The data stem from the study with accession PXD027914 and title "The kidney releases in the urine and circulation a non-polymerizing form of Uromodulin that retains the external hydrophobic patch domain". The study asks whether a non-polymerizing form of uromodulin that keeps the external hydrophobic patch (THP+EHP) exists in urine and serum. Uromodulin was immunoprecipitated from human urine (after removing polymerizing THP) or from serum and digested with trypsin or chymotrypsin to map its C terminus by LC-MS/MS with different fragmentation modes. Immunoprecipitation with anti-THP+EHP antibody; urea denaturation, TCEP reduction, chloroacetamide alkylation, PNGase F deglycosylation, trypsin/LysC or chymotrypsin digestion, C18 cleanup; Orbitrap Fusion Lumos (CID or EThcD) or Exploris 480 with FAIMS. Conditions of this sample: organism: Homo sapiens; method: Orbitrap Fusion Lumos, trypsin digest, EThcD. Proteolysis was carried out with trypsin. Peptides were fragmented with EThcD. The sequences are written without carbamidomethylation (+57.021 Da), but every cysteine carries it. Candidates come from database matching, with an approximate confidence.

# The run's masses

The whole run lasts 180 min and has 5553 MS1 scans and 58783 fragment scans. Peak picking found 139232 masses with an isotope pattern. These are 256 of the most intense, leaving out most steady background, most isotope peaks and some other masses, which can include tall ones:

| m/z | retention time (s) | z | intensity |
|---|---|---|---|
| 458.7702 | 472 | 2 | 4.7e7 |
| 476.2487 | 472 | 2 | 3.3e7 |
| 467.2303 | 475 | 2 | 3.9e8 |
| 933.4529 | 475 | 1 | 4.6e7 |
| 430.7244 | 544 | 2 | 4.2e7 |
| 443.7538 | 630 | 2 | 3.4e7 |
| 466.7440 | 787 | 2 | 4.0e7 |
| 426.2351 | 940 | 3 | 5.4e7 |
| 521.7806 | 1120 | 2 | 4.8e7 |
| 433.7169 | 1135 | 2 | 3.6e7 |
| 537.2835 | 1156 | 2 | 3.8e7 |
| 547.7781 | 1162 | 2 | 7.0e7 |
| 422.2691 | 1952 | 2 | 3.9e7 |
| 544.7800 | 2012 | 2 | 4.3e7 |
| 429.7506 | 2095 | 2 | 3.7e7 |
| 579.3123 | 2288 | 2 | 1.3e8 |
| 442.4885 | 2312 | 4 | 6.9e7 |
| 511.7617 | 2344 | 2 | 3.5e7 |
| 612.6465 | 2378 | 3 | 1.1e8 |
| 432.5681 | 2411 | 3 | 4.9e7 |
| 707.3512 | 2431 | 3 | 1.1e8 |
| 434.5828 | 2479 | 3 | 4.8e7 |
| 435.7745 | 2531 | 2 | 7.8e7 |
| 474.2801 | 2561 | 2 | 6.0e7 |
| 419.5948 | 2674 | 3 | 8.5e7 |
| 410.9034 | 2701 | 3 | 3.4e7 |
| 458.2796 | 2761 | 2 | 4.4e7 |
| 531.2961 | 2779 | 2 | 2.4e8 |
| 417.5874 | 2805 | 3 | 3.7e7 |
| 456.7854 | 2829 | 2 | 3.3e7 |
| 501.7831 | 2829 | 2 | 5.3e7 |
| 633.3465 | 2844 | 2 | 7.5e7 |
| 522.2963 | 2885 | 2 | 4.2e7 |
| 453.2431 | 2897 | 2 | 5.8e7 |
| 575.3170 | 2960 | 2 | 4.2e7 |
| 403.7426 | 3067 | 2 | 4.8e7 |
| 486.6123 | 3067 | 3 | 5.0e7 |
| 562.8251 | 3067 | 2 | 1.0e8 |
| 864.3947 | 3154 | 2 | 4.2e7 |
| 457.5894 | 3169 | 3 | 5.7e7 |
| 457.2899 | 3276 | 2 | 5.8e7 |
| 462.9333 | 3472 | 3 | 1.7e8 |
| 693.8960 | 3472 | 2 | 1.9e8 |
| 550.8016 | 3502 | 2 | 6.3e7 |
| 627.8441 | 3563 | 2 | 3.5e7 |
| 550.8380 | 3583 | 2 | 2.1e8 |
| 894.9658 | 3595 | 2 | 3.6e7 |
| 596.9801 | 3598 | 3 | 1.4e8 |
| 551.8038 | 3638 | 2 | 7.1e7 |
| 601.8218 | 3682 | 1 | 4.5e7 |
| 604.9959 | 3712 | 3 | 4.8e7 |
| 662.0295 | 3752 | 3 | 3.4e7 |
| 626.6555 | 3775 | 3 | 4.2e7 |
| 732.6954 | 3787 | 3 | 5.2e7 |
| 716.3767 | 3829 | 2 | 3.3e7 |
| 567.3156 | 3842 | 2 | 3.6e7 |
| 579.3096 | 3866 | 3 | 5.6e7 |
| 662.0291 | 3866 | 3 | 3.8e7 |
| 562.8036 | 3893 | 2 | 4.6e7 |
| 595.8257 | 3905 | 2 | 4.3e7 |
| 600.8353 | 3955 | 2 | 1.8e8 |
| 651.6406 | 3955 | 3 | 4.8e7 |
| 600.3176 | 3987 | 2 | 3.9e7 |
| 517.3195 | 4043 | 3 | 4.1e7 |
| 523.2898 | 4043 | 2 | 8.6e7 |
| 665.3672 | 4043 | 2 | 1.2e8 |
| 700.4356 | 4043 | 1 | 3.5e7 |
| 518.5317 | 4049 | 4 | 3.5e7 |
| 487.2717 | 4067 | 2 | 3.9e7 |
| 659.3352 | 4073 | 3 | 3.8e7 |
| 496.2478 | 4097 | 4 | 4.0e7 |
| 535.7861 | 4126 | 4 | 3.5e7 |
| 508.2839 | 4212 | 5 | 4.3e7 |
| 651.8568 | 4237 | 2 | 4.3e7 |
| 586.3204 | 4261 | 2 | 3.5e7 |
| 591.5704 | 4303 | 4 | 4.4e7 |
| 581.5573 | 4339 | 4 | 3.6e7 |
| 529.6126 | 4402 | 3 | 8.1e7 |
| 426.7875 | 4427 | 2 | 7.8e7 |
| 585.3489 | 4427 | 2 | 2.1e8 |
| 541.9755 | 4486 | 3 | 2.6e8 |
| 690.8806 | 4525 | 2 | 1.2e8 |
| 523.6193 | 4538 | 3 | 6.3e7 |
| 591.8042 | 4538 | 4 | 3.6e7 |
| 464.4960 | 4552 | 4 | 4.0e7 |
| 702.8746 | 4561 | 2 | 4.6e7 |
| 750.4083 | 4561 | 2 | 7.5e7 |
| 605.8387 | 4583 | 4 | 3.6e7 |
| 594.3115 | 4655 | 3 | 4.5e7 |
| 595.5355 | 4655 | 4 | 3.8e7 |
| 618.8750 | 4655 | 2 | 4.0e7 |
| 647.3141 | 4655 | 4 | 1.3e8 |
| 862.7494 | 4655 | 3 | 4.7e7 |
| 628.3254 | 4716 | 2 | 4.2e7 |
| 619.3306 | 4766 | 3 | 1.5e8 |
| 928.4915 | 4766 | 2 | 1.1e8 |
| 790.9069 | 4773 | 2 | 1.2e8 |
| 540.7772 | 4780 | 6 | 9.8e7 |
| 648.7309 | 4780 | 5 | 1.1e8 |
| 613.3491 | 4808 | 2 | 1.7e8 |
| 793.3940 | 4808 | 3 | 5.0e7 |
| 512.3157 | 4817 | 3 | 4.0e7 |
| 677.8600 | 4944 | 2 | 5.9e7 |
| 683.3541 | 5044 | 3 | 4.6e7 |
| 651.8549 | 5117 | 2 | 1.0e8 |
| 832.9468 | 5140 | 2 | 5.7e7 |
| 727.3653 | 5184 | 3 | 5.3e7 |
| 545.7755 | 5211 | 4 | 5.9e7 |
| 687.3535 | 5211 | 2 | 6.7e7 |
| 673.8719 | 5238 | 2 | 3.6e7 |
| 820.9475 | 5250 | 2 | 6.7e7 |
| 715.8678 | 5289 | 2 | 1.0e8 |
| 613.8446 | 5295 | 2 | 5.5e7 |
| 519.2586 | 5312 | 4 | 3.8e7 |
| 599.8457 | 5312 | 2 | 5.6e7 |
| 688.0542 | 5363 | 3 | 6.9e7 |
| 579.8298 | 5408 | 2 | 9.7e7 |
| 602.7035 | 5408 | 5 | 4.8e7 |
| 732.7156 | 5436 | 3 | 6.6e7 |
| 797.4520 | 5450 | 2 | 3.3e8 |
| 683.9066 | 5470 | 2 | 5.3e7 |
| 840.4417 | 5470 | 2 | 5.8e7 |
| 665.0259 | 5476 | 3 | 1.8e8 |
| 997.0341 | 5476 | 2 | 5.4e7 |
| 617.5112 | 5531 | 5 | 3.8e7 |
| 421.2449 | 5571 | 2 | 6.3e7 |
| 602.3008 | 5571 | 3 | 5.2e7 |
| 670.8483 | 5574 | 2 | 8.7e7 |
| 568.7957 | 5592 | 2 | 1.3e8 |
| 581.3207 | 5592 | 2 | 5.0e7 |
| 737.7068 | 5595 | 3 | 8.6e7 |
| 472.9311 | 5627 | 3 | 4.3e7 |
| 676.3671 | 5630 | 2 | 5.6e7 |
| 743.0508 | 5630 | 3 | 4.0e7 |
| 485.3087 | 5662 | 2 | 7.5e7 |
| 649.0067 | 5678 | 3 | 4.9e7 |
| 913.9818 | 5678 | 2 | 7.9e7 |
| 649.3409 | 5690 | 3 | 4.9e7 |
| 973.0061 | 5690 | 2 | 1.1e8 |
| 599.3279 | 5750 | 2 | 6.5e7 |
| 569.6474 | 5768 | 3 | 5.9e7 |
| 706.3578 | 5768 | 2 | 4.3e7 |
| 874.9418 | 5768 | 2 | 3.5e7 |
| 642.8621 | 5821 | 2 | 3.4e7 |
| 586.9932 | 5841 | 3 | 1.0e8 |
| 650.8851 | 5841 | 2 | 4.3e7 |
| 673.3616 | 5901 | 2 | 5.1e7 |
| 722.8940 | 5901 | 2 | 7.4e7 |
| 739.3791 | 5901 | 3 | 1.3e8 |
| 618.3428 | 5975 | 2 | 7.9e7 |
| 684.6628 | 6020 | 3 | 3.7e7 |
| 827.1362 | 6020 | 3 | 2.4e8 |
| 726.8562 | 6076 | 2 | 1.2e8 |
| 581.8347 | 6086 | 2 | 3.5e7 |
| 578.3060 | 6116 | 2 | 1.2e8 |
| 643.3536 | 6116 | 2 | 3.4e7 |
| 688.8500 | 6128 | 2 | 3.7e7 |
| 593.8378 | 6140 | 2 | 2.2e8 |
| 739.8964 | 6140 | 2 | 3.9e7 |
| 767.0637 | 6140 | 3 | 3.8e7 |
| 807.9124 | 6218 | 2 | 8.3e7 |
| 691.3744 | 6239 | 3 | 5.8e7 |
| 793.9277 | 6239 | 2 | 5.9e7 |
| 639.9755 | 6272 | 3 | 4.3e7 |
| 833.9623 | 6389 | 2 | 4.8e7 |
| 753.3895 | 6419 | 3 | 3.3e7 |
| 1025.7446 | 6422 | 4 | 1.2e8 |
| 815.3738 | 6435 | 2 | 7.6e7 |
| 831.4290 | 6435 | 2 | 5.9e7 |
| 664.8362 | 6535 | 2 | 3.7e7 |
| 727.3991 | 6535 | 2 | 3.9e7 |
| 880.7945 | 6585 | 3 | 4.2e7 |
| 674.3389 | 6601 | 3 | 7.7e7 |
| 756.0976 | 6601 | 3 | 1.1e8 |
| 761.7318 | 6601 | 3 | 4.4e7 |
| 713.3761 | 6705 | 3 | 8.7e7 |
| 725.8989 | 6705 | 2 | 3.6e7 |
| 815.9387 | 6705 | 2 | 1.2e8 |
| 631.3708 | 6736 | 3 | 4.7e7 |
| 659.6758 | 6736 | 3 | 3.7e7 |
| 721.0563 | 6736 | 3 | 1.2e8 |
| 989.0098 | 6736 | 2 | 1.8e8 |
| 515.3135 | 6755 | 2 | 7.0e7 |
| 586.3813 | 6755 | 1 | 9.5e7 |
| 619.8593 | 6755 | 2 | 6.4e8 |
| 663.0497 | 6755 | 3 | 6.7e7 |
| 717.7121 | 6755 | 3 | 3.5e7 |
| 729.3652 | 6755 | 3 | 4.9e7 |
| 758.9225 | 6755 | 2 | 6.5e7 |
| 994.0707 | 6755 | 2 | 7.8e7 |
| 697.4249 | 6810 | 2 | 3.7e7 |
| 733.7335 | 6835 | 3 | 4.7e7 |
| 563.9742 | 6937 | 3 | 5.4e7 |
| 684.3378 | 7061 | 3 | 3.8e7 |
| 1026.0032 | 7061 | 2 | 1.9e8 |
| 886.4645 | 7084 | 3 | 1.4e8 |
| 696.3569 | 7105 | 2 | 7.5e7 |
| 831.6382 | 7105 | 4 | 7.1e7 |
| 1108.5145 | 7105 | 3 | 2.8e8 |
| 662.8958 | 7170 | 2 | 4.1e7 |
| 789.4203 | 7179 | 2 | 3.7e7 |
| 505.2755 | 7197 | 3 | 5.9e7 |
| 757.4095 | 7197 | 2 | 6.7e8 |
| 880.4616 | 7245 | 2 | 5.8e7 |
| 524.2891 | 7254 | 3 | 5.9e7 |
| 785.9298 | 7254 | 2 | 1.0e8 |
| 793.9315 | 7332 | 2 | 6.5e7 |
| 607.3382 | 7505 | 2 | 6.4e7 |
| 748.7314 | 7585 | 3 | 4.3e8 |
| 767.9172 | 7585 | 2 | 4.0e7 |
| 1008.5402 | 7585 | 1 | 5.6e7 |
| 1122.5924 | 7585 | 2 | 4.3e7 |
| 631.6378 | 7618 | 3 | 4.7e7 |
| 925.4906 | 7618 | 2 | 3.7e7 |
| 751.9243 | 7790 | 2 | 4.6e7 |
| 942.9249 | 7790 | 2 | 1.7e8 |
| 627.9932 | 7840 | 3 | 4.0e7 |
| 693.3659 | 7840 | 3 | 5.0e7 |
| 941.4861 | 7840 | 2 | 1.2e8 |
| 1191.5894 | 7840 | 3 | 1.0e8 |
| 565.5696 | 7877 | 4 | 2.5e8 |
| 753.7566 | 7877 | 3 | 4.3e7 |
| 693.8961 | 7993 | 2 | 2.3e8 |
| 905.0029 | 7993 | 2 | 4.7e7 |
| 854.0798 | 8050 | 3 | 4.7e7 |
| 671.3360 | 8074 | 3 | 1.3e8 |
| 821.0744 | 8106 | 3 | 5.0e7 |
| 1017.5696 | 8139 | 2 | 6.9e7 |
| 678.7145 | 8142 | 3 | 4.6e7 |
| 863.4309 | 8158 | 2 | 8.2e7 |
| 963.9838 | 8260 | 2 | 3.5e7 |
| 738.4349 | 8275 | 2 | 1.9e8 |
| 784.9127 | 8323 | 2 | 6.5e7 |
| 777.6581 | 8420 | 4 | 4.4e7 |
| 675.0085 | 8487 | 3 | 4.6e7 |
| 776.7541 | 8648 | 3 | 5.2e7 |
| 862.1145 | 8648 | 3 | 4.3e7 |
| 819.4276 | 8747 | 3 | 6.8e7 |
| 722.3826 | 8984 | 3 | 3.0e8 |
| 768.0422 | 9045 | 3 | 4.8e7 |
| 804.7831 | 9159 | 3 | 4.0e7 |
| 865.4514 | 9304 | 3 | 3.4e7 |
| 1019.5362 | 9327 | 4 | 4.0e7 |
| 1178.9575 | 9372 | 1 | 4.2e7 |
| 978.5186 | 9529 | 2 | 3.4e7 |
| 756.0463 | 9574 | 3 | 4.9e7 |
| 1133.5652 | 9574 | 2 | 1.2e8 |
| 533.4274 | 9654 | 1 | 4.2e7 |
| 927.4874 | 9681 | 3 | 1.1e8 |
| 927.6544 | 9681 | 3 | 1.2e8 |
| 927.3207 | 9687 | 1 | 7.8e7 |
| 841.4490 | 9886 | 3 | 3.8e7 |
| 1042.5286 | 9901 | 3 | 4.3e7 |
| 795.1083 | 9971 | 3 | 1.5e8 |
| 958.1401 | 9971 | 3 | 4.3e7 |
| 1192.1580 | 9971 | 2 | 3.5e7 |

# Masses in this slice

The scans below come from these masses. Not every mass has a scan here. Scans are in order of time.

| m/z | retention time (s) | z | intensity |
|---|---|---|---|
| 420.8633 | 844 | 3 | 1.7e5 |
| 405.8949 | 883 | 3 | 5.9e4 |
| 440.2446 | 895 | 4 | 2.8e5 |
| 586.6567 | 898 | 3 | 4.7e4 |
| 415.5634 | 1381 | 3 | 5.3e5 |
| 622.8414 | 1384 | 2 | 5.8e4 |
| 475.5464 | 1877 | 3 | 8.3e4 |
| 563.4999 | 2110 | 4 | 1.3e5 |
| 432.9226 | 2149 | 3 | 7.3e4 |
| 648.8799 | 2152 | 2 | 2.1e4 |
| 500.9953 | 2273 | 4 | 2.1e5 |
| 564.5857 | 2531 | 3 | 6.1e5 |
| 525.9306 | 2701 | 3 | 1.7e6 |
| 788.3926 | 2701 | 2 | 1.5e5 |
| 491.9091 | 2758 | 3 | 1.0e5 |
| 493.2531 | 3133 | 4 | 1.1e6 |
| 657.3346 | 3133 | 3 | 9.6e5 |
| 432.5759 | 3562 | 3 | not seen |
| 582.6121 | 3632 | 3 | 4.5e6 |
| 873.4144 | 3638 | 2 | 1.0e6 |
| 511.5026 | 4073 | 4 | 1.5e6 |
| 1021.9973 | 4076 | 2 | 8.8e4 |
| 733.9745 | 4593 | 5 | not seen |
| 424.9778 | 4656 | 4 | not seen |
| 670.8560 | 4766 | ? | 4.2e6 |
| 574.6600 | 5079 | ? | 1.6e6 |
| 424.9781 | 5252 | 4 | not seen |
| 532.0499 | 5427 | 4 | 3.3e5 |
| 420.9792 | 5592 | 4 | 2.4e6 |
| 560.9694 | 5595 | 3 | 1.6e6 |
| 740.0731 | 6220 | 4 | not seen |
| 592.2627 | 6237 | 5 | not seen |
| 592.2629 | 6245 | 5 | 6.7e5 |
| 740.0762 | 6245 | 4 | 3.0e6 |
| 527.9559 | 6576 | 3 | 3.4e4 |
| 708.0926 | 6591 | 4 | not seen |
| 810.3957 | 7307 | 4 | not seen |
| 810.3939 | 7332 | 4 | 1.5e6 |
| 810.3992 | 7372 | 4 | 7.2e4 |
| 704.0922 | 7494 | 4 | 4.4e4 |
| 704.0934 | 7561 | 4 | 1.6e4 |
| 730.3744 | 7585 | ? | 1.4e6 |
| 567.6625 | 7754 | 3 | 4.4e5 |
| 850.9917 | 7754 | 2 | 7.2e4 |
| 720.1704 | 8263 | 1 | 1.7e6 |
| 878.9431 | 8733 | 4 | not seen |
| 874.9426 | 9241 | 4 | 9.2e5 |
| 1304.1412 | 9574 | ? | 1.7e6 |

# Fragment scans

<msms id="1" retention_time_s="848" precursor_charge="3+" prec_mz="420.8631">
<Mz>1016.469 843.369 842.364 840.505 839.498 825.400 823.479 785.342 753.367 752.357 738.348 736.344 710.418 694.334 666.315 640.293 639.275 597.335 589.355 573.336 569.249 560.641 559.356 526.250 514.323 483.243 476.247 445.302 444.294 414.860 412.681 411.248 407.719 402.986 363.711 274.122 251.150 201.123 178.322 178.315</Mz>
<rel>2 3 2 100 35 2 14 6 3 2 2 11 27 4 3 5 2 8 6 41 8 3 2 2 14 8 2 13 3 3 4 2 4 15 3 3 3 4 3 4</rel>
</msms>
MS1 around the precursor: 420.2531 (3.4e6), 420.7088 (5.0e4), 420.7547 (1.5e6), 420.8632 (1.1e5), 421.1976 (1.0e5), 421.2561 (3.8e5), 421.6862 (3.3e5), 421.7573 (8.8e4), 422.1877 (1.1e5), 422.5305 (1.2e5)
ID: TKDGGFETYDK (prob. 90%)
What each peak is: precursor-H2O 3+ (414.860), c5 (476.247), y4 (526.250), z5 (639.275), c7 (752.357), y6-NH3 (785.342), y7-NH3 (842.364), z7 (843.369), c9 (1016.469)

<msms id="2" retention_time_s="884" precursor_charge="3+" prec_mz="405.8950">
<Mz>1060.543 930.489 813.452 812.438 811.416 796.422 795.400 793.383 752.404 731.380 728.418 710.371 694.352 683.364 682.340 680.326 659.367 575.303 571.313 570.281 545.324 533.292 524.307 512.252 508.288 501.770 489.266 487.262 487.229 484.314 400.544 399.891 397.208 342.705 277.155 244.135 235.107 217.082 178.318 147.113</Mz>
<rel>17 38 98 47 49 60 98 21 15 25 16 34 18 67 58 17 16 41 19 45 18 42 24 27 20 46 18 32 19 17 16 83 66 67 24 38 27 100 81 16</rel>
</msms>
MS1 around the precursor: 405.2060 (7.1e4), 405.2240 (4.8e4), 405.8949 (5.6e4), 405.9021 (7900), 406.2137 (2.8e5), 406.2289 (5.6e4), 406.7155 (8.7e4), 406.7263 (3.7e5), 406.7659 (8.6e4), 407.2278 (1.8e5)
ID: no confident match

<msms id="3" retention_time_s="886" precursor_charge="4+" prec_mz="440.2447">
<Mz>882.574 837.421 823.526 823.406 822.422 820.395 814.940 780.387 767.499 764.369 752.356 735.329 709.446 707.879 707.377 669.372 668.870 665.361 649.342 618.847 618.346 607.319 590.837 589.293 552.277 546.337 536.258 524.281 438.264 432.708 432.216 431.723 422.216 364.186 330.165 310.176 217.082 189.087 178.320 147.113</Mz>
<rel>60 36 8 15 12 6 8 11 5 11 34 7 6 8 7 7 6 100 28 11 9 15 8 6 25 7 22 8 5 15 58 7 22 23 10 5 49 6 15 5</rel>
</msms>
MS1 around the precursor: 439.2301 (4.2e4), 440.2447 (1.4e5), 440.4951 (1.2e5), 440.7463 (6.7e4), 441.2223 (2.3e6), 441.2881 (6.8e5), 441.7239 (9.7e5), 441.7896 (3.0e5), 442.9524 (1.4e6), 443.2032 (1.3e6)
ID: KYNTAPAHIAETVSKK (prob. 90%)
What each peak is: y1 (147.113), y8 2+ (438.264), c4 (524.281), z5 (546.337), y11 2+ (590.837), c11 2+ (607.319), z12 2+ (618.346), z12 2+ M+1 (618.847), z13 2+ (668.870), z13 2+ M+1 (669.372), c13 2+ (707.377), c13 2+ M+1 (707.879), c15 2+ (814.940)
Probable co-eluting peptide: TDLNQYK (2+), giving b2 (217.082), y2 (310.176), b3 (330.165), y4 (552.277), y5 (665.361), b6 (735.329), y6 (780.387)

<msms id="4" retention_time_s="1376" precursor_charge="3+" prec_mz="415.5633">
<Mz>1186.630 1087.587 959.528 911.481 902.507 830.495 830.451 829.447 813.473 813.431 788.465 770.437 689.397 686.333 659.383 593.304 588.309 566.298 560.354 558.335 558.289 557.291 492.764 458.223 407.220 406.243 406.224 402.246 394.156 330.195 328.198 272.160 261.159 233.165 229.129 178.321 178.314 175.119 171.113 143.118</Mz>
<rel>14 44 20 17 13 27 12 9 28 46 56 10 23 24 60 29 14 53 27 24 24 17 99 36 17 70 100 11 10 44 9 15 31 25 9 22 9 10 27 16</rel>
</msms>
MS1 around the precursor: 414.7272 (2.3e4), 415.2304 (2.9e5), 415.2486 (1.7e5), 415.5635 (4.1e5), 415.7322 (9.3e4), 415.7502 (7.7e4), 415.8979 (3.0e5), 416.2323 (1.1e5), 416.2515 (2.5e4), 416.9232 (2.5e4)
ID: LFGKPEVNGQR (prob. 99%)
What each peak is: y1 (175.119), a2 (233.165), b2 (261.159), z4 (458.223), y9 2+ (492.764), z5 (557.291), z10 2+ (558.289), c5 (560.354), y10 2+ (566.298), z6 (686.333), c6 (689.397), c7 (788.465), c8 (902.507), z8 (911.481), c9 (959.528), c10 (1087.587)

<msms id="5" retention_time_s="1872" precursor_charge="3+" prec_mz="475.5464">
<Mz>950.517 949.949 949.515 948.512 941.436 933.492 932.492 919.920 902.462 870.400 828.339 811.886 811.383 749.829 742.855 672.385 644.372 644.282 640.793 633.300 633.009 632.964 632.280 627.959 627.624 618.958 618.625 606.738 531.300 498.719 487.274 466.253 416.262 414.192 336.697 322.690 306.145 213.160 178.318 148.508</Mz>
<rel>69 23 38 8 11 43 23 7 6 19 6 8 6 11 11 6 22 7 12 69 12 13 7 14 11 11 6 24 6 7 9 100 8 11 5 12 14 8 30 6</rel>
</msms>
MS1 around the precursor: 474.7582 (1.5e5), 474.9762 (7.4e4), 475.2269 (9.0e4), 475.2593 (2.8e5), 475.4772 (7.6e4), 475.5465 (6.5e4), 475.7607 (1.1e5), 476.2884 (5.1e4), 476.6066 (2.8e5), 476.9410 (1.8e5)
ID: VLFMCTHNSCR (prob. 60%)
What each peak is: b2 (213.160), y9 2+ (606.738), b5-H2O (633.300)

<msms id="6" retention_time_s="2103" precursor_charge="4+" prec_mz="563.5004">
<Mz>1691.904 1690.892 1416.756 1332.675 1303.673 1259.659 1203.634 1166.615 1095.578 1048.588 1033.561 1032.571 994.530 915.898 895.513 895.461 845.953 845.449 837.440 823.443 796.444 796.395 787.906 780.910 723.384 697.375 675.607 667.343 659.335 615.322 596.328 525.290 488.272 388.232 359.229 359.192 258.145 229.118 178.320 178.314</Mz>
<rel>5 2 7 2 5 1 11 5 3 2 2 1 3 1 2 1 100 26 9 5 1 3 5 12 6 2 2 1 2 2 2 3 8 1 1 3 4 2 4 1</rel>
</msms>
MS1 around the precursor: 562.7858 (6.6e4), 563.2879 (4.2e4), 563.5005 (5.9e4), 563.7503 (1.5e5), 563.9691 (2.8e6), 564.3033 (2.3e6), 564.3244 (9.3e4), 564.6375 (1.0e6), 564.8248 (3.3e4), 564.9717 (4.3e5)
ID: IISDPCDSCHGEGRVEEYK (prob. 60%)
What each peak is: y17 3+ (675.607), y6 (823.443)

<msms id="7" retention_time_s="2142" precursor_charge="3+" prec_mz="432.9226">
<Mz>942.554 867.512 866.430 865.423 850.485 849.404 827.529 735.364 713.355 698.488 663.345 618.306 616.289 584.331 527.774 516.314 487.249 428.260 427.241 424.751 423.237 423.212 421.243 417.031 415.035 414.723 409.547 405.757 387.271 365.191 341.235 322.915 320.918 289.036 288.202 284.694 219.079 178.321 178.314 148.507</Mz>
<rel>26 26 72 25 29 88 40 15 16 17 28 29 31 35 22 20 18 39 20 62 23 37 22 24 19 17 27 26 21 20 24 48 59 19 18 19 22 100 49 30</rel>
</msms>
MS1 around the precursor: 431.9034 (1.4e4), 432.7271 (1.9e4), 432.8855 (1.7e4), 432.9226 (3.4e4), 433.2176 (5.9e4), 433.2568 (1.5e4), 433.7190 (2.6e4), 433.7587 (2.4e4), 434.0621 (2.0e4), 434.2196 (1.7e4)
ID: LKAGVVLEDGPAK (prob. 99%)
What each peak is: b6 2+ (284.694), b7 2+ (341.235), y7 2+ (365.191), c4 (387.271), b8 2+ (405.757), y8 2+ (414.723), precursor-NH3 3+ (427.241), y5 (487.249), c12 2+ (584.331), y6 (616.289), c7 (698.488), z7 (713.355), c8 (827.529), c9 (942.554)

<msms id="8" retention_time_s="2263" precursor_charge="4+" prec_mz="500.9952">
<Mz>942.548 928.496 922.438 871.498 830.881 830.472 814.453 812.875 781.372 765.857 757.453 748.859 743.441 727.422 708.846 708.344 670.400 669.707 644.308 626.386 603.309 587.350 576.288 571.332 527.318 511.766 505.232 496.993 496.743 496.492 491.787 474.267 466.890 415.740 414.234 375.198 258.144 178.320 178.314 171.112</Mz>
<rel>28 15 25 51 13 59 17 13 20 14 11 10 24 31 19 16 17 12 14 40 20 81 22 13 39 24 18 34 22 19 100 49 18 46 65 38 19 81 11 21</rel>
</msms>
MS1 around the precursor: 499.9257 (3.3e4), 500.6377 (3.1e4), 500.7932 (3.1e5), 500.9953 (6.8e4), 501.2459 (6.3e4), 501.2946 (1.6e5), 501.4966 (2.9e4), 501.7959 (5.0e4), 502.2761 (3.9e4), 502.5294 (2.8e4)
ID: GRFEAHHGIEYTDEALR (prob. 90%)
What each peak is: b12 3+ (466.890), precursor-H2O 4+ (496.492), precursor-NH3 4+ (496.743), precursor-NH3 4+ M+1 (496.993), b13 3+ (505.232), c9 2+ (511.766), c10 2+ (576.288), y5 (603.309), z11 2+ (644.308), c12 2+ (708.344), c12 2+ M+1 (708.846), c13 2+ (765.857), z14 2+ (812.875), c16 2+ (922.438)
Probable co-eluting peptide: GLSGVLVNNK (2+), giving b2 (171.112), b3 (258.144), y3 (375.198), b5 (414.234), y4 (474.267), b6 (527.318), y5 (587.350), b7 (626.386), y7 (743.441), y8 (830.472)

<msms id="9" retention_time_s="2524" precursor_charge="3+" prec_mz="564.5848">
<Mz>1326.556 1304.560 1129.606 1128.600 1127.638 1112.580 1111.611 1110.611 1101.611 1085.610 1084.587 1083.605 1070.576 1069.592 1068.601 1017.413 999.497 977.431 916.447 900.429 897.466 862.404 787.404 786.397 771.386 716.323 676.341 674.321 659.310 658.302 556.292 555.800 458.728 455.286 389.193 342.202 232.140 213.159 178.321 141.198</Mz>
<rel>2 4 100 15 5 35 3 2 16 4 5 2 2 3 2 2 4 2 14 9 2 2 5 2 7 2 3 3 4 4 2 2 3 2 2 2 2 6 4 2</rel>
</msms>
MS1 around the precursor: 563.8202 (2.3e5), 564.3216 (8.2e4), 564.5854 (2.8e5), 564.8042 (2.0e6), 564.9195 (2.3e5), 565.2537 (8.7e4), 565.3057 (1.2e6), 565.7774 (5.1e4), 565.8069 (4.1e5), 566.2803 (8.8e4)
ID: HAYSISDADSFDHAR (prob. 90%)
What each peak is: c3 (389.193), b6 (659.310), c6 (676.341), z6 (716.323), c8 (862.404), c9 (977.431), z9 (1017.413), z12 (1304.560), c12 (1326.556)
Probable co-eluting peptide: IVELNDGGVGR (2+), giving b2 (213.159), y2 (232.140), b3 (342.202), b4 (455.286), y7 (674.321), y8 (787.404), b9 (897.466), y9 (916.447)

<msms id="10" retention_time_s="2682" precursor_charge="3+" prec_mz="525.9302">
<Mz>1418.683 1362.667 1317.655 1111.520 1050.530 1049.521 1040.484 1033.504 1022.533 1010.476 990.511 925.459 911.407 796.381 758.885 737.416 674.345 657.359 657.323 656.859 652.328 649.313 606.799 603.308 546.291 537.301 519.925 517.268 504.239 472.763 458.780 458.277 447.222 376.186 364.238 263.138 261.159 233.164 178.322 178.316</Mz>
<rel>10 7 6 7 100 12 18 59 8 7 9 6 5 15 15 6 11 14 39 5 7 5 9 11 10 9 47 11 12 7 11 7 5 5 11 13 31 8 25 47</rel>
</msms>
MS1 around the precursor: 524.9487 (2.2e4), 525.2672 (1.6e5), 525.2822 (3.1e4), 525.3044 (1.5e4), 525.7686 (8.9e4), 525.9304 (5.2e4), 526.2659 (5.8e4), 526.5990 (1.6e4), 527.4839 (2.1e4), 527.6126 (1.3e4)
ID: VYTGVDGSDVTLHGR (prob. 99%)
What each peak is: b2 (263.138), precursor-H2O 3+ (519.925), c5 (537.301), y12 2+ (606.799), z13 2+ (649.313), c6 (652.328), y13 2+ (657.323), c8 (796.381), c9 (911.407), z9 (925.459), c10 (1010.476), z10 (1040.484), c11 (1111.520), c14 (1418.683)
Probable co-eluting peptide: FIDAVEAER (2+), giving b2 (261.159), b3 (376.186), b4 (447.222), y4 (504.239), b5 (546.291), y5 (603.308), y6 (674.345)

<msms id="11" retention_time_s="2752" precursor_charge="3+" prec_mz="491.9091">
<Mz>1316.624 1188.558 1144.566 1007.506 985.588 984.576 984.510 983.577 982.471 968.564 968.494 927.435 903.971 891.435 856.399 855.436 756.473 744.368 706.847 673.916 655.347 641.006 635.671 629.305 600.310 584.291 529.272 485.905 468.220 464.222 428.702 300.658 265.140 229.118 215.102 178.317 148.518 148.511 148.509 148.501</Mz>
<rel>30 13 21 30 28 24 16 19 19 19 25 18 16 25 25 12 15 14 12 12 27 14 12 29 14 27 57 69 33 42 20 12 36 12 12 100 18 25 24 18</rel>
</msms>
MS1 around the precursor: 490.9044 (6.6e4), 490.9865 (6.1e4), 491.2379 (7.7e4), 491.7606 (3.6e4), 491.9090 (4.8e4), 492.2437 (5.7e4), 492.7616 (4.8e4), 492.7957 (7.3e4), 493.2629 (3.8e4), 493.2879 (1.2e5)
ID: EPSHYIFAPEQR (prob. 99%)
What each peak is: y4 2+ (265.140), y5 2+ (300.658), b7-H2O 2+ (428.702), b8-H2O 2+ (464.222), c4 (468.220), precursor-H2O 3+ (485.905), y4 (529.272), z5 (584.291), y5 (600.310), c6 (744.368), b7-H2O (856.399), c7 (891.435), b8-H2O (927.435), z8 (1007.506), z9 (1144.566), c10 (1188.558), c11 (1316.624)

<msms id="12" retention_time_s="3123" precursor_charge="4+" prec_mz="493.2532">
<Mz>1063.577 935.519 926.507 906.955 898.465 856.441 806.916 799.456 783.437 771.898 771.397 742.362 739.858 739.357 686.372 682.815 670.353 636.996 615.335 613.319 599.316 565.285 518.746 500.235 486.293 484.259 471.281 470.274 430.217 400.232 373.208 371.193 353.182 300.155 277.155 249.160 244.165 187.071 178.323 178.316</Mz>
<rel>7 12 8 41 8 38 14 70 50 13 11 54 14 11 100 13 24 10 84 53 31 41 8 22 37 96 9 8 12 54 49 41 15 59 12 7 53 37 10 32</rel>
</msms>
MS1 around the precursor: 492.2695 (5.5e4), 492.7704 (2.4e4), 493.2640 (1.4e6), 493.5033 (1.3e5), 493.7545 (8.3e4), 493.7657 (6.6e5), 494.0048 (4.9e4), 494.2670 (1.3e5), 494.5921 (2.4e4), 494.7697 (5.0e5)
ID: YIVTLAQEQHFGHAAER (prob. 90%)
What each peak is: a2 (249.160), b2 (277.155), z4 (430.217), z9 2+ (518.746), y15 3+ (565.285), z12 2+ (682.815), z13 2+ (739.357), z13 2+ M+1 (739.858), c13 2+ (771.397), c13 2+ M+1 (771.898), c14 2+ (806.916), c16 2+ (906.955), c8 (935.519), c9 (1063.577)
Probable co-eluting peptide: ADLAELEPK (2+), giving b2 (187.071), y2 (244.165), b3 (300.155), b4 (371.193), y3 (373.208), y4 (486.293), b5 (500.235), b6 (613.319), y5 (615.335), y6 (686.372), b7 (742.362), y7 (799.456)

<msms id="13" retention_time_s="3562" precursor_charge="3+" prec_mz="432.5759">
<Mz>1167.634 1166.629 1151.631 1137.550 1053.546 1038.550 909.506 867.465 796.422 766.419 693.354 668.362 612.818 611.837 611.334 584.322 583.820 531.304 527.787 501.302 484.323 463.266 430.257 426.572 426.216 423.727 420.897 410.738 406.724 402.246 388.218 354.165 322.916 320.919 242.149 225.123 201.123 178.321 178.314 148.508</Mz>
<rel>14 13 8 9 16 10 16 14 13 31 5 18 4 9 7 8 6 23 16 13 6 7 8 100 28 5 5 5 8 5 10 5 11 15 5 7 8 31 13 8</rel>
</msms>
ID: QLELQHTWLK (prob. 99%)
What each peak is: b2-NH3 (225.123), b2 (242.149), b3-NH3 (354.165), c3 (388.218), y6 2+ (406.724), precursor-H2O 3+ (426.572), z3 (430.257), y7 2+ (463.266), c4 (501.302), y8 2+ (527.787), z4 (531.304), c9 2+ (583.820), z5 (668.362), c6 (766.419), z6 (796.422), c7 (867.465), z7 (909.506), z8 (1038.550), c8 (1053.546), z9 (1151.631), c9 (1166.629), c9 M+1 (1167.634)

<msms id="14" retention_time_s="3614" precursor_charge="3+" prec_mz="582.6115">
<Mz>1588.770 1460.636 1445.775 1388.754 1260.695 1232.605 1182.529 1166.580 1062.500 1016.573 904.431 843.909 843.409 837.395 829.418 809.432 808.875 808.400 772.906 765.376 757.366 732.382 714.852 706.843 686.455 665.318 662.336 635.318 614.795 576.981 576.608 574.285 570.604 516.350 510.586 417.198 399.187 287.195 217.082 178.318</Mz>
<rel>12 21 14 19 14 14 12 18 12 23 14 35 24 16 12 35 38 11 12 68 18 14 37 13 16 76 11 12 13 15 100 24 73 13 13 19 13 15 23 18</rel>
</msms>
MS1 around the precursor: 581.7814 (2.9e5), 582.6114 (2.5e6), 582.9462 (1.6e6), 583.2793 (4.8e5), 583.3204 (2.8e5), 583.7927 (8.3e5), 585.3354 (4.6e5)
ID: DTTVTTCTGVEMFRK (prob. 99%)
What each peak is: b2 (217.082), z2 (287.195), b4-H2O (399.187), b4 (417.198), y13 3+ (510.586), precursor-H2O 3+ (576.608), y10 2+ (614.795), y11 2+ (665.318), z12 2+ (706.843), y12 2+ (714.852), z13 2+ (757.366), y13 2+ (765.376), c14 2+ (808.875), y6 (809.432), c11 (1182.529), c13 (1460.636)

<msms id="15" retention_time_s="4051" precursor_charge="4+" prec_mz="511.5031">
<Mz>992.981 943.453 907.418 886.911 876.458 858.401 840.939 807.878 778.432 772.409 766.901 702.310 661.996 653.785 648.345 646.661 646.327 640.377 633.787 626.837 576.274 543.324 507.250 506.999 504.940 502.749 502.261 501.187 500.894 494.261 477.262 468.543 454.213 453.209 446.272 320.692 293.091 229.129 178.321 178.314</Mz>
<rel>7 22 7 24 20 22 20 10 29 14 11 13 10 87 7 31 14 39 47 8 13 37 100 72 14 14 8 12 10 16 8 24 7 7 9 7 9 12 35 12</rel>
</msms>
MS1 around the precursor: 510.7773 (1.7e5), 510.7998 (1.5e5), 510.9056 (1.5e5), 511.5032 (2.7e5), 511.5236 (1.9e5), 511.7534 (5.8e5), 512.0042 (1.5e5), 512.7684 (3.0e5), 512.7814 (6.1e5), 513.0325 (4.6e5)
ID: CDAHLGHVFPDGPPPTGLR (prob. 99%)
What each peak is: c2 (293.091), y6 2+ (320.692), y4 (446.272), c8 2+ (454.213), b13 3+ (468.543), b14 3+ (500.894), c4 (501.187), precursor-H2O 4+ (506.999), precursor-NH3 4+ (507.250), y5 (543.324), c10 2+ (576.274), y12 2+ (626.837), c11 2+ (633.787), y6 (640.377), b12 2+ (653.785), b13 2+ (702.310), z15 2+ (772.409), z8 (778.432), c15 2+ (807.878), z16 2+ (840.939), c16 2+ (858.401), z17 2+ (876.458), c17 2+ (886.911), c8 (907.418), c18 2+ (943.453)

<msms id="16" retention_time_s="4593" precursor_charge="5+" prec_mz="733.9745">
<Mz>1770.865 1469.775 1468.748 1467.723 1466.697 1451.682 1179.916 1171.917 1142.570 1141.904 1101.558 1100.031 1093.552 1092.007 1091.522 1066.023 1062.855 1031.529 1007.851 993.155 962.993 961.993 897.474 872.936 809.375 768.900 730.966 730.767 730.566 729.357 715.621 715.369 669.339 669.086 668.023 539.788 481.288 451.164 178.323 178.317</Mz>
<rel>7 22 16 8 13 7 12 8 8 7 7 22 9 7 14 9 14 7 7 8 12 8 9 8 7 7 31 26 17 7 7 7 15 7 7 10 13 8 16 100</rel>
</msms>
ID: unidentified

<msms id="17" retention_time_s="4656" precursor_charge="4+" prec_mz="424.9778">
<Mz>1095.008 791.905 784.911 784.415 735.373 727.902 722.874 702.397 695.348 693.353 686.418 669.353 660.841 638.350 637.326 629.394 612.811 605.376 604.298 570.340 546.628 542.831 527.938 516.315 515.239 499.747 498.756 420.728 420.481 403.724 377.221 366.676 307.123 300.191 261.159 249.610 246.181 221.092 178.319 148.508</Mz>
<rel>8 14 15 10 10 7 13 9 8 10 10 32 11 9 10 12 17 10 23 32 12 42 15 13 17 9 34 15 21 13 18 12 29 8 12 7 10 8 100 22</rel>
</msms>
ID: VHNM[+15.9949]DPLRDLLMVK (prob. 99%)
What each peak is: y2 (246.181), b4 2+ (249.610), b5 2+ (307.123), y3 (377.221), c8 2+ (498.756), c4 (515.239), z13 3+ (527.938), y9 2+ (542.831), b10 2+ (604.298), c10 2+ (612.811), b11 2+ (660.841), c11 2+ (669.353), z6 (702.397), z12 2+ (722.874), c13 2+ (784.415), c13 2+ M+1 (784.911)

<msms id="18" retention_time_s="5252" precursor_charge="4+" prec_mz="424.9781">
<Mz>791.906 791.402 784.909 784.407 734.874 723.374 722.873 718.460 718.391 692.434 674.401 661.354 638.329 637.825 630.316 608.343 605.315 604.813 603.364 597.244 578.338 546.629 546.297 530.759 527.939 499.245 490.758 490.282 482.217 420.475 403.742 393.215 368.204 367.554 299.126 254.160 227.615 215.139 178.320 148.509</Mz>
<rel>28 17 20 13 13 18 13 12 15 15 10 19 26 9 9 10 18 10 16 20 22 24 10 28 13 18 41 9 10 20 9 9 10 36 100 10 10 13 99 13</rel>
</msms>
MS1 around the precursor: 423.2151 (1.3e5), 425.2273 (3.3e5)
The same precursor as scan 17, but 10 min later. A modification may sit on another residue here, which would move the fragments between the two sites. Shared peaks include scan 17's c13 2+, z12 2+ and z13 3+.
ID: VHNMDPLRDLLM[+15.9949]VK (prob. 99%)
What each peak is: c2 (254.160), b5 2+ (299.126), y9 3+ (367.554), c3 (368.204), y3 (393.215), precursor-H2O 4+ (420.475), b4 (482.217), z4 (490.282), c8 2+ (490.758), c4 (499.245), z13 3+ (527.939), b5 (597.244), z5 (603.364), c10 2+ (604.813), y10 2+ (608.343), c11 2+ (661.354), z6 (718.391), z12 2+ (722.873), z12 2+ M+1 (723.374), c12 2+ (734.874), c13 2+ (784.407), c13 2+ M+1 (784.909), z13 2+ (791.402), z13 2+ M+1 (791.906)

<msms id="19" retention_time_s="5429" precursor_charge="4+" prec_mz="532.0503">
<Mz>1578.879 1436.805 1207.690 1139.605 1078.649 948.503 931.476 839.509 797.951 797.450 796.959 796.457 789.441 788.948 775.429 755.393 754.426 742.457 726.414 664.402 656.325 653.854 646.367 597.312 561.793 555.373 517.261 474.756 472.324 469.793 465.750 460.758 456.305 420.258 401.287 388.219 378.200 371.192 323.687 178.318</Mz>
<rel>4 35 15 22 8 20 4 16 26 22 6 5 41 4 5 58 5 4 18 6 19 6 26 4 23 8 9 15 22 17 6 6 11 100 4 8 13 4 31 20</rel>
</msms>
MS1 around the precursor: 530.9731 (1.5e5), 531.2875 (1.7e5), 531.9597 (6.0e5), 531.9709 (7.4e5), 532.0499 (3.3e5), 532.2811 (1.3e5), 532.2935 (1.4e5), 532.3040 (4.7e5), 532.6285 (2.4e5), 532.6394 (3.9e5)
ID: TKNNQLNYLDGGHLALLIK (prob. 45%)
What each peak is: y17 2+ (948.503)

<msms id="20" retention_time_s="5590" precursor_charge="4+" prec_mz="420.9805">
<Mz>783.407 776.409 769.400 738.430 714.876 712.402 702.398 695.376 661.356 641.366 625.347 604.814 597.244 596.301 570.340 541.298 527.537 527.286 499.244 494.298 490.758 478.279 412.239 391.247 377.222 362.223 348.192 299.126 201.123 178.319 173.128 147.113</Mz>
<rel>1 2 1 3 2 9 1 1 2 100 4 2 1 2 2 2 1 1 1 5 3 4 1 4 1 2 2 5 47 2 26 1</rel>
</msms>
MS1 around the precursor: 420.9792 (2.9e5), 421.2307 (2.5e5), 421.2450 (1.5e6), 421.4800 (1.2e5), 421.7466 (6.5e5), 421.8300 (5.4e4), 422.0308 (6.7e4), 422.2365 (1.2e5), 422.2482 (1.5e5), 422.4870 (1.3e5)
Against scan 17, this peptide measures about 15.99 Da lighter. Shared peaks include scan 17's y3 and z6. Shifted by that mass, divided by the ion's charge: scan 17's b5 2+ to 299.126, b10 2+ to 596.301, c4 to 499.244, c8 2+ to 490.758, c10 2+ to 604.814.
ID: VHNMDPLRDLLMVK (prob. 90%)
What each peak is: y1 (147.113), b5 2+ (299.126), y9 3+ (362.223), y3 (377.222), c8 2+ (490.758), c4 (499.244), b10 2+ (596.301), b5 (597.244), c10 2+ (604.814), c11 2+ (661.356), z6 (702.398), z12 2+ (714.876), c13 2+ (776.409), z13 2+ (783.407)
Probable co-eluting peptide: SLFSFLK (2+), giving b2 (201.123), b3 (348.192), y4 (494.298), y5 (641.366), b6 (695.376)

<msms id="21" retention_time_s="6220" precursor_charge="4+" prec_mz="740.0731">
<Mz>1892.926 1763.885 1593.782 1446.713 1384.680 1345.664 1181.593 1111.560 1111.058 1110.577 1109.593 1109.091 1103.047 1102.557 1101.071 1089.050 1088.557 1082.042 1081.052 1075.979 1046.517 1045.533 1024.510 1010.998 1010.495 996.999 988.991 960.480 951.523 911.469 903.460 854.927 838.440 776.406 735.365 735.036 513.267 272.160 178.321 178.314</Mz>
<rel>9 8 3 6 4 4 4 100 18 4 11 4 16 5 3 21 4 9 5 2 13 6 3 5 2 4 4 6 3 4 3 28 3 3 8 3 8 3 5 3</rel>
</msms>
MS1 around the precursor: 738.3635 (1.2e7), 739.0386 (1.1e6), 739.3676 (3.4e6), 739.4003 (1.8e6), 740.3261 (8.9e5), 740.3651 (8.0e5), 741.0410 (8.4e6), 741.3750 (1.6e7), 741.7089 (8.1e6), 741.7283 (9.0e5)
ID: EDFEDRDDENWLCHTLYFPGDKR (prob. 60%)
What each peak is: none made

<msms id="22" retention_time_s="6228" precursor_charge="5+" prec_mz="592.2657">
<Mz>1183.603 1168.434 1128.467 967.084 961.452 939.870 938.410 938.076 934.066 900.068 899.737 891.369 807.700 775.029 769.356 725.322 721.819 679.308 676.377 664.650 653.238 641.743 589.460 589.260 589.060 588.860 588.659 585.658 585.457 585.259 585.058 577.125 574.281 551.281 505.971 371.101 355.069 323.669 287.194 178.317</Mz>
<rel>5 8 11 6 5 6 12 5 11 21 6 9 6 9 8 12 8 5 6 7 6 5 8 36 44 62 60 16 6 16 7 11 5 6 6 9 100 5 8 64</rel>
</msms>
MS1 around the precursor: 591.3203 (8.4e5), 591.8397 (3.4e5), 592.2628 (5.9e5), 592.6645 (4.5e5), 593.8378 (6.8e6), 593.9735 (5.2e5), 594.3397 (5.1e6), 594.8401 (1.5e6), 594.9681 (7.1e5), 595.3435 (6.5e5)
ID: EDFEDRDDENWLCHTLYFPGDKR (prob. 90%)
What each peak is: z2 (287.194), precursor-H2O 5+ (588.659), precursor-NH3 5+ (588.860), precursor-NH3 5+ M+1 (589.060), precursor-NH3 5+ M+2 (589.260), precursor-NH3 5+ M+3 (589.460), c10 2+ (641.743), c5 (653.238), z18 3+ (769.356), z19 3+ (807.700), c21 3+ (891.369), z21 3+ (899.737), c22 3+ (934.066), z22 3+ (938.076), z22 3+ M+1 (938.410), c14 2+ (939.870), c17 2+ (1128.467), c9 (1168.434)

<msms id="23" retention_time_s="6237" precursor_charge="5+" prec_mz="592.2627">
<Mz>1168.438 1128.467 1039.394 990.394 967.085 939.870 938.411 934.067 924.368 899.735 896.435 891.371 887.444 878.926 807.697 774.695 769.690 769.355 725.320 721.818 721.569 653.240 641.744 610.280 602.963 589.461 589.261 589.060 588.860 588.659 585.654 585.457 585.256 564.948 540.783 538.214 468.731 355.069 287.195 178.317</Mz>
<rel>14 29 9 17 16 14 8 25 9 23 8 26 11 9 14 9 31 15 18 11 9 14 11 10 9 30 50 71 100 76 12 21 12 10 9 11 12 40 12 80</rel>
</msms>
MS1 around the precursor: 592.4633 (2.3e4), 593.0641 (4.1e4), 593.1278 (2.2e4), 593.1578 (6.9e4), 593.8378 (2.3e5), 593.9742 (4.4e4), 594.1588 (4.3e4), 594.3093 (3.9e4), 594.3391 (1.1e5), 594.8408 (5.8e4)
Same precursor as scan 22 and at about the same time. The peaks in common include scan 22's c14 2+, c17 2+, c21 3+, c22 3+, z2, z18 3+, z19 3+ and z21 3+.
ID: EDFEDRDDENWLCHTLYFPGDKR (prob. 99%)
What each peak is: z2 (287.195), c4 (538.214), z9 2+ (540.783), y13 3+ (564.948), precursor-H2O 5+ (588.659), precursor-NH3 5+ (588.860), precursor-NH3 5+ M+1 (589.060), precursor-NH3 5+ M+2 (589.261), precursor-NH3 5+ M+3 (589.461), y14 3+ (602.963), c10 2+ (641.744), c5 (653.240), z18 3+ (769.355), z18 3+ M+1 (769.690), y18 3+ (774.695), z19 3+ (807.697), c21 3+ (891.371), z21 3+ (899.735), c7 (924.368), c22 3+ (934.067), c14 2+ (939.870), c15 2+ (990.394), c8 (1039.394), c17 2+ (1128.467), c9 (1168.438)

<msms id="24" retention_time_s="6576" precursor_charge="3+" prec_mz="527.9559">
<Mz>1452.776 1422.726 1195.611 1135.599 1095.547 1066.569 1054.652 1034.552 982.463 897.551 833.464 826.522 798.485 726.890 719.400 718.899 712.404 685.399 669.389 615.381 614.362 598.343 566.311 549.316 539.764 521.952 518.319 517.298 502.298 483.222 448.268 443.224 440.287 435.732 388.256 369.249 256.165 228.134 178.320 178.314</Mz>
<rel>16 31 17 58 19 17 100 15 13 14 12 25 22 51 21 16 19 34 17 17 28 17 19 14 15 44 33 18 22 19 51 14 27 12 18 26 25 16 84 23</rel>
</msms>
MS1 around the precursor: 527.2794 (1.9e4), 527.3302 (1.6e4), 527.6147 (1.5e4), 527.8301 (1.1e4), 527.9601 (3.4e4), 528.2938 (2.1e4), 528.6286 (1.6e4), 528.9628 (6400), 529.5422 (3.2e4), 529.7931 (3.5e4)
ID: EKLEELGAFTAVFK (prob. 99%)
What each peak is: c3 (388.256), b8 2+ (435.732), z4 (448.268), c4 (517.298), precursor-H2O 3+ (521.952), z5 (549.316), y6 (712.404), z13 2+ (718.899), z13 2+ M+1 (719.400), c13 2+ (726.890), c9 (1034.552), z10 (1066.569), c10 (1135.599), z11 (1195.611), c13 (1452.776)

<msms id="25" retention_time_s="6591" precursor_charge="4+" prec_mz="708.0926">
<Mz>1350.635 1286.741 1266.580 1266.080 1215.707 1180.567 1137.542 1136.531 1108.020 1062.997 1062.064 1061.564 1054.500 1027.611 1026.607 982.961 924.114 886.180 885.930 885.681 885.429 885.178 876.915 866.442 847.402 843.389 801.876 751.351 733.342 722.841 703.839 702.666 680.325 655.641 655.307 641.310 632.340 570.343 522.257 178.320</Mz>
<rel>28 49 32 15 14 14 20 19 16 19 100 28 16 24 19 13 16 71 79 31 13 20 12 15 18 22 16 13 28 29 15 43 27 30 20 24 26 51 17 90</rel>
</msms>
ID: KPGDVDM[+15.9949]TIFRENSEDIYAGIEWK (prob. 90%)
What each peak is: y5 (632.340), b17 3+ (655.307), b17 3+ M+1 (655.641), precursor-NH3 4+ (703.839), b19 3+ (733.342), z14 2+ (847.402), y7 (866.442), c15 2+ (876.915), c19 2+ (1108.020), c20 2+ (1136.531), z21 2+ (1266.080), z21 2+ M+1 (1266.580), c23 2+ (1350.635)

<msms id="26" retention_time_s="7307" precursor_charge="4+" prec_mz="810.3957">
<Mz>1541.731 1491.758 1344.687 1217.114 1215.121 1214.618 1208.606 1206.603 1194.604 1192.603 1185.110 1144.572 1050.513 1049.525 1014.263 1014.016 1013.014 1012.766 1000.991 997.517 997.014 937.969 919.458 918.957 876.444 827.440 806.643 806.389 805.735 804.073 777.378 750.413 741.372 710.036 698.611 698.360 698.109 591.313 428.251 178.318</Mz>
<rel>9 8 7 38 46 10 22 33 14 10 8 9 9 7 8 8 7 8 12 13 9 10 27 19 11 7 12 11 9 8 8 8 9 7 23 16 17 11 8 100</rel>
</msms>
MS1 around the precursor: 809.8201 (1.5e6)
ID: TYHGCAMPVQTQLASIAAWQDEAHVLANR (prob. 60%)
What each peak is: y20 3+ (741.372), y16 2+ (876.444), y18 2+ (997.014), y18 2+ M+1 (997.517)

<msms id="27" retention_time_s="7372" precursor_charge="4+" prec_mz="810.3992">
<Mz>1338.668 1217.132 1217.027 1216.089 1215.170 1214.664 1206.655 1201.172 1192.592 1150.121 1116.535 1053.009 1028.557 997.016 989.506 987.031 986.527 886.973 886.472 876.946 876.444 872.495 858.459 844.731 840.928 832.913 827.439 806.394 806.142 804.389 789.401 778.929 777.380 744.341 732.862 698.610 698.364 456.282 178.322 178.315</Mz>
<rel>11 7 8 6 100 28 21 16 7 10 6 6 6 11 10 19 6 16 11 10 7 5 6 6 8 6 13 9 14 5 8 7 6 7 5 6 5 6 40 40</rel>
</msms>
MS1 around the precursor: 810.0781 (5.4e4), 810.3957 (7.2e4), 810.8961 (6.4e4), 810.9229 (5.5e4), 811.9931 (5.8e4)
ID: TYHGCAMPVQTQLASIAAWQDEAHVLANR (prob. 90%)
What each peak is: z13 2+ (732.862), b13 2+ (744.341), z14 2+ (789.401), precursor-NH3 4+ (806.142), precursor-NH3 4+ M+1 (806.394), z15 2+ (832.913), y15 2+ (840.928), y16 2+ (876.444), y16 2+ M+1 (876.946), y18 2+ (997.016), c20 2+ (1116.535), y11 (1338.668)

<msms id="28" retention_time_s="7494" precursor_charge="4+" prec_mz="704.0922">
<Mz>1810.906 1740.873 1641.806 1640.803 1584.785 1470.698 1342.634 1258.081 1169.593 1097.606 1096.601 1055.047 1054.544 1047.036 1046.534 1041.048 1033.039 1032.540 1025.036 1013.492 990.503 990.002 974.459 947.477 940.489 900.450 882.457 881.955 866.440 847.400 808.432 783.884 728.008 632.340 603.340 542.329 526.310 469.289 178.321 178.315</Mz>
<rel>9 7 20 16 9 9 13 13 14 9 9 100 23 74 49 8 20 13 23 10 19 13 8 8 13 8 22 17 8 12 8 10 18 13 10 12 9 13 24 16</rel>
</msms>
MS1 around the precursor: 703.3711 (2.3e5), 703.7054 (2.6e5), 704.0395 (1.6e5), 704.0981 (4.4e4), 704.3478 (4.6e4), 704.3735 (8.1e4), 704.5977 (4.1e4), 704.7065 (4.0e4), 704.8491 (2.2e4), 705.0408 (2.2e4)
Against scan 25, the neutral mass is about 16.00 Da lighter. Recurring here: scan 25's y5, y7 and z14 2+. Moved by the same mass, divided by the ion's charge: that scan's b19 3+ to 728.008, c23 2+ to 1342.634, z21 2+ to 1258.081.
ID: KPGDVDMTIFRENSEDIYAGIEWK (prob. 60%)
What each peak is: y5 (632.340), b19 3+ (728.008), z14 2+ (847.400), y7 (866.440), b17 2+ (974.459), z21 2+ (1258.081), c23 2+ (1342.634)

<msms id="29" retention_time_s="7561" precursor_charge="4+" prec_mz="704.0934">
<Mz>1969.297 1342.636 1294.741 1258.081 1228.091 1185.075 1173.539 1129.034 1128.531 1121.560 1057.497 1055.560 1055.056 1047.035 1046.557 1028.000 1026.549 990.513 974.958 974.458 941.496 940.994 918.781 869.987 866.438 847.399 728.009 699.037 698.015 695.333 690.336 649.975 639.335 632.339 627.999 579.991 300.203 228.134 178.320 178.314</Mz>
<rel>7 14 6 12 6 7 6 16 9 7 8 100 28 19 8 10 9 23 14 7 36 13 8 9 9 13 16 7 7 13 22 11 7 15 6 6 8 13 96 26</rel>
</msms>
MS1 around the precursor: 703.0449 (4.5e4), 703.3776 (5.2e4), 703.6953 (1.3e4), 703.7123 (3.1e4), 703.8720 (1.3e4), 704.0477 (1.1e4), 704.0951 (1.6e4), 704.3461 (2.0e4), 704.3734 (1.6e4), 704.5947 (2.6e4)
Relative to scan 25, this peptide measures about 16.00 Da lighter. Recurring here: scan 25's y5, y7 and z14 2+. Shifted by that mass, divided by the ion's charge: that scan's b17 3+ to 649.975, b19 3+ to 728.009, c20 2+ to 1128.531, c23 2+ to 1342.636, z21 2+ to 1258.081.
ID: KPGDVDMTIFRENSEDIYAGIEWK (prob. 90%)
What each peak is: c3 (300.203), y5 (632.339), c11 2+ (639.335), b17 3+ (649.975), b19 3+ (728.009), z14 2+ (847.399), y7 (866.438), b17 2+ (974.458), b17 2+ M+1 (974.958), z17 2+ (1028.000), c10 (1121.560), c20 2+ (1128.531), c20 2+ M+1 (1129.034), c21 2+ (1185.075), z21 2+ (1258.081), c23 2+ (1342.636)

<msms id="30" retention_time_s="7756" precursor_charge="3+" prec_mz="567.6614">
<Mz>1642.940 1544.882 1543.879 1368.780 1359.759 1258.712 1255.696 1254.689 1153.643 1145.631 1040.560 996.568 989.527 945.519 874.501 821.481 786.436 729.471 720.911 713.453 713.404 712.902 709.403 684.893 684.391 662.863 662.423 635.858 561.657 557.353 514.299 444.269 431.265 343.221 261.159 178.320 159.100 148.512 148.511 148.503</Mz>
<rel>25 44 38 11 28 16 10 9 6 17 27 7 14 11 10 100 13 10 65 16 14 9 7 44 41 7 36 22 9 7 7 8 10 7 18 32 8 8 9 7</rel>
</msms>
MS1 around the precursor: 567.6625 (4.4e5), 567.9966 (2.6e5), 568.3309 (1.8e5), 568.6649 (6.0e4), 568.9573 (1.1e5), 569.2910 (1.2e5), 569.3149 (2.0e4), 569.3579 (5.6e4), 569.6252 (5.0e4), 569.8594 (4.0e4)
ID: LFGLTIDPDRLTAIR (prob. 99%)
What each peak is: z1 (159.100), b2 (261.159), z3 (343.221), b4 (431.265), z4 (444.269), b5-H2O (514.299), z5 (557.353), precursor-H2O 3+ (561.657), y11 2+ (635.858), c6 (662.423), b12-H2O 2+ (662.863), z12 2+ (684.391), z12 2+ M+1 (684.893), z13 2+ (712.902), z13 2+ M+1 (713.404), z6 (713.453), y13 2+ (720.911), y6 (729.471), z14 2+ (786.436), c8 (874.501), c9 (989.527), z9 (1040.560), c10 (1145.631), z10 (1153.643), z11 (1254.689), z11+H (1255.696), c11 (1258.712), c12 (1359.759), z12+H (1368.780), c14 (1543.879), c14 M+1 (1544.882)

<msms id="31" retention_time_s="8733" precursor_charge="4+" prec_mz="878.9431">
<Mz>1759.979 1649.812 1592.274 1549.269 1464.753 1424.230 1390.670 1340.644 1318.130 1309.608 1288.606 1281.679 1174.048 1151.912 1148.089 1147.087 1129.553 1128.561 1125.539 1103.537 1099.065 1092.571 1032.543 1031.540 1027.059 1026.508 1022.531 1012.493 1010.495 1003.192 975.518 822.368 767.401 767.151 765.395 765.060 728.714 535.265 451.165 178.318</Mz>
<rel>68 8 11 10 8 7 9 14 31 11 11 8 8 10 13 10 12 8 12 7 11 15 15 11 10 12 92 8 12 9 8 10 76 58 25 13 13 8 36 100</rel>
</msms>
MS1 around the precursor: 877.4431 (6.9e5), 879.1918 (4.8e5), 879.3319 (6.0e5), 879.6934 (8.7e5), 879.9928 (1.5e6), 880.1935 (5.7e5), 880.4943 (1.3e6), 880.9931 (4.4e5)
ID: ATLDEQM[+15.9949]FWIPSNKPLDTEWLETVPAHLSK (prob. 60%)
What each peak is: c7 (822.368), c17 2+ (1010.495), z18 2+ (1031.540), c19 2+ (1125.539), c29 3+ (1128.561), c27 2+ (1592.274)

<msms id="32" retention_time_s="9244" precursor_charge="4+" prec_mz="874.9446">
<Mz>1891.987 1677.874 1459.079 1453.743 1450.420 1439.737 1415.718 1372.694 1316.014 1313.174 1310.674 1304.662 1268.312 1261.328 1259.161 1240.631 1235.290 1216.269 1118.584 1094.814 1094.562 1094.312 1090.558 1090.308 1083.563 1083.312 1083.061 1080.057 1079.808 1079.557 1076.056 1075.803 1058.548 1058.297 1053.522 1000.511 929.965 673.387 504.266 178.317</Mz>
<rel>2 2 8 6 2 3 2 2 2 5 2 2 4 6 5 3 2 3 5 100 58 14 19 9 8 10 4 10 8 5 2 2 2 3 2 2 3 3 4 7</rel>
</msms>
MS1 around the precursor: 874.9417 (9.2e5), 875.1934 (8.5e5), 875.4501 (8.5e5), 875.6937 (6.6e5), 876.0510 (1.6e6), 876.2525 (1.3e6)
ID: ATLDEQMFWIPSNKPLDTEWLETVPAHLSK (prob. 60%)
What each peak is: y13 3+ (504.266), y19 2+ (1083.061), y19 2+ M+1 (1083.563)

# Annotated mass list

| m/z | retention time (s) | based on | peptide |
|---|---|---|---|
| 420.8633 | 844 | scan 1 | TKDGGFETYDK |
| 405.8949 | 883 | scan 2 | unlabelled |
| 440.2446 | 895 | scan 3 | KYNTAPAHIAETVSKK |
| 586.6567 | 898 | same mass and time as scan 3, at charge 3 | KYNTAPAHIAETVSKK |
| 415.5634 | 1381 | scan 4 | LFGKPEVNGQR |
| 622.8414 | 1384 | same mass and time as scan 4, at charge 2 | LFGKPEVNGQR |
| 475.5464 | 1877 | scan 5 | VLFMCTHNSCR (uncertain) |
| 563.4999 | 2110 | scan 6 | IISDPCDSCHGEGRVEEYK (uncertain) |
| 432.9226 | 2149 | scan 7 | LKAGVVLEDGPAK |
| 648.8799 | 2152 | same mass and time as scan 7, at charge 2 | LKAGVVLEDGPAK |
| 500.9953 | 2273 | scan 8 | GRFEAHHGIEYTDEALR |
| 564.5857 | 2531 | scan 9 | HAYSISDADSFDHAR |
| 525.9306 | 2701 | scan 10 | VYTGVDGSDVTLHGR |
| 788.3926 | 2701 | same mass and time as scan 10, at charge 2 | VYTGVDGSDVTLHGR |
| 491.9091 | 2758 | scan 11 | EPSHYIFAPEQR |
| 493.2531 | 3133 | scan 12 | YIVTLAQEQHFGHAAER |
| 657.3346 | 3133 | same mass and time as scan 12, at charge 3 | YIVTLAQEQHFGHAAER |
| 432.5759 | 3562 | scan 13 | QLELQHTWLK |
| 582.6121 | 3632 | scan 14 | DTTVTTCTGVEMFRK |
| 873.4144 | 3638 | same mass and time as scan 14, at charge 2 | DTTVTTCTGVEMFRK |
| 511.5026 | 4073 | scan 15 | CDAHLGHVFPDGPPPTGLR |
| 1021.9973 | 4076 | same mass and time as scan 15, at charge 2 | CDAHLGHVFPDGPPPTGLR |
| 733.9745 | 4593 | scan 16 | unlabelled |
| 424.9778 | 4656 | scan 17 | VHNM[+15.9949]DPLRDLLMVK |
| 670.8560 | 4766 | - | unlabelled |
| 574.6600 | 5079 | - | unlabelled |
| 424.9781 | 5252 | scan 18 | VHNMDPLRDLLM[+15.9949]VK |
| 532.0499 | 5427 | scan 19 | TKNNQLNYLDGGHLALLIK (only a guess) |
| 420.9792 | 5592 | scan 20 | VHNMDPLRDLLMVK |
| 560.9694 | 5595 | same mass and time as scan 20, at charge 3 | VHNMDPLRDLLMVK |
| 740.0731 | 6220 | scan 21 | EDFEDRDDENWLCHTLYFPGDKR (uncertain) |
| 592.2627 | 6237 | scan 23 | EDFEDRDDENWLCHTLYFPGDKR |
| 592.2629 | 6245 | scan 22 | EDFEDRDDENWLCHTLYFPGDKR |
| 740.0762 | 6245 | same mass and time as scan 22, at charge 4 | EDFEDRDDENWLCHTLYFPGDKR |
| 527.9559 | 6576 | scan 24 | EKLEELGAFTAVFK |
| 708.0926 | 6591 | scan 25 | KPGDVDM[+15.9949]TIFRENSEDIYAGIEWK |
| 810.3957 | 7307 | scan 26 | TYHGCAMPVQTQLASIAAWQDEAHVLANR (uncertain) |
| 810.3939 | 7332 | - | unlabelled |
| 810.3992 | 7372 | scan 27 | TYHGCAMPVQTQLASIAAWQDEAHVLANR |
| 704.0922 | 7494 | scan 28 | KPGDVDMTIFRENSEDIYAGIEWK (uncertain) |
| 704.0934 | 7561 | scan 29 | KPGDVDMTIFRENSEDIYAGIEWK |
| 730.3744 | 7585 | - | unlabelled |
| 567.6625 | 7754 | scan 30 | LFGLTIDPDRLTAIR |
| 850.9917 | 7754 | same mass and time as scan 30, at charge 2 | LFGLTIDPDRLTAIR |
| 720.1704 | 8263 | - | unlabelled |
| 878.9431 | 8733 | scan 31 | ATLDEQM[+15.9949]FWIPSNKPLDTEWLETVPAHLSK (uncertain) |
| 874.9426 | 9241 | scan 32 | ATLDEQMFWIPSNKPLDTEWLETVPAHLSK (uncertain) |
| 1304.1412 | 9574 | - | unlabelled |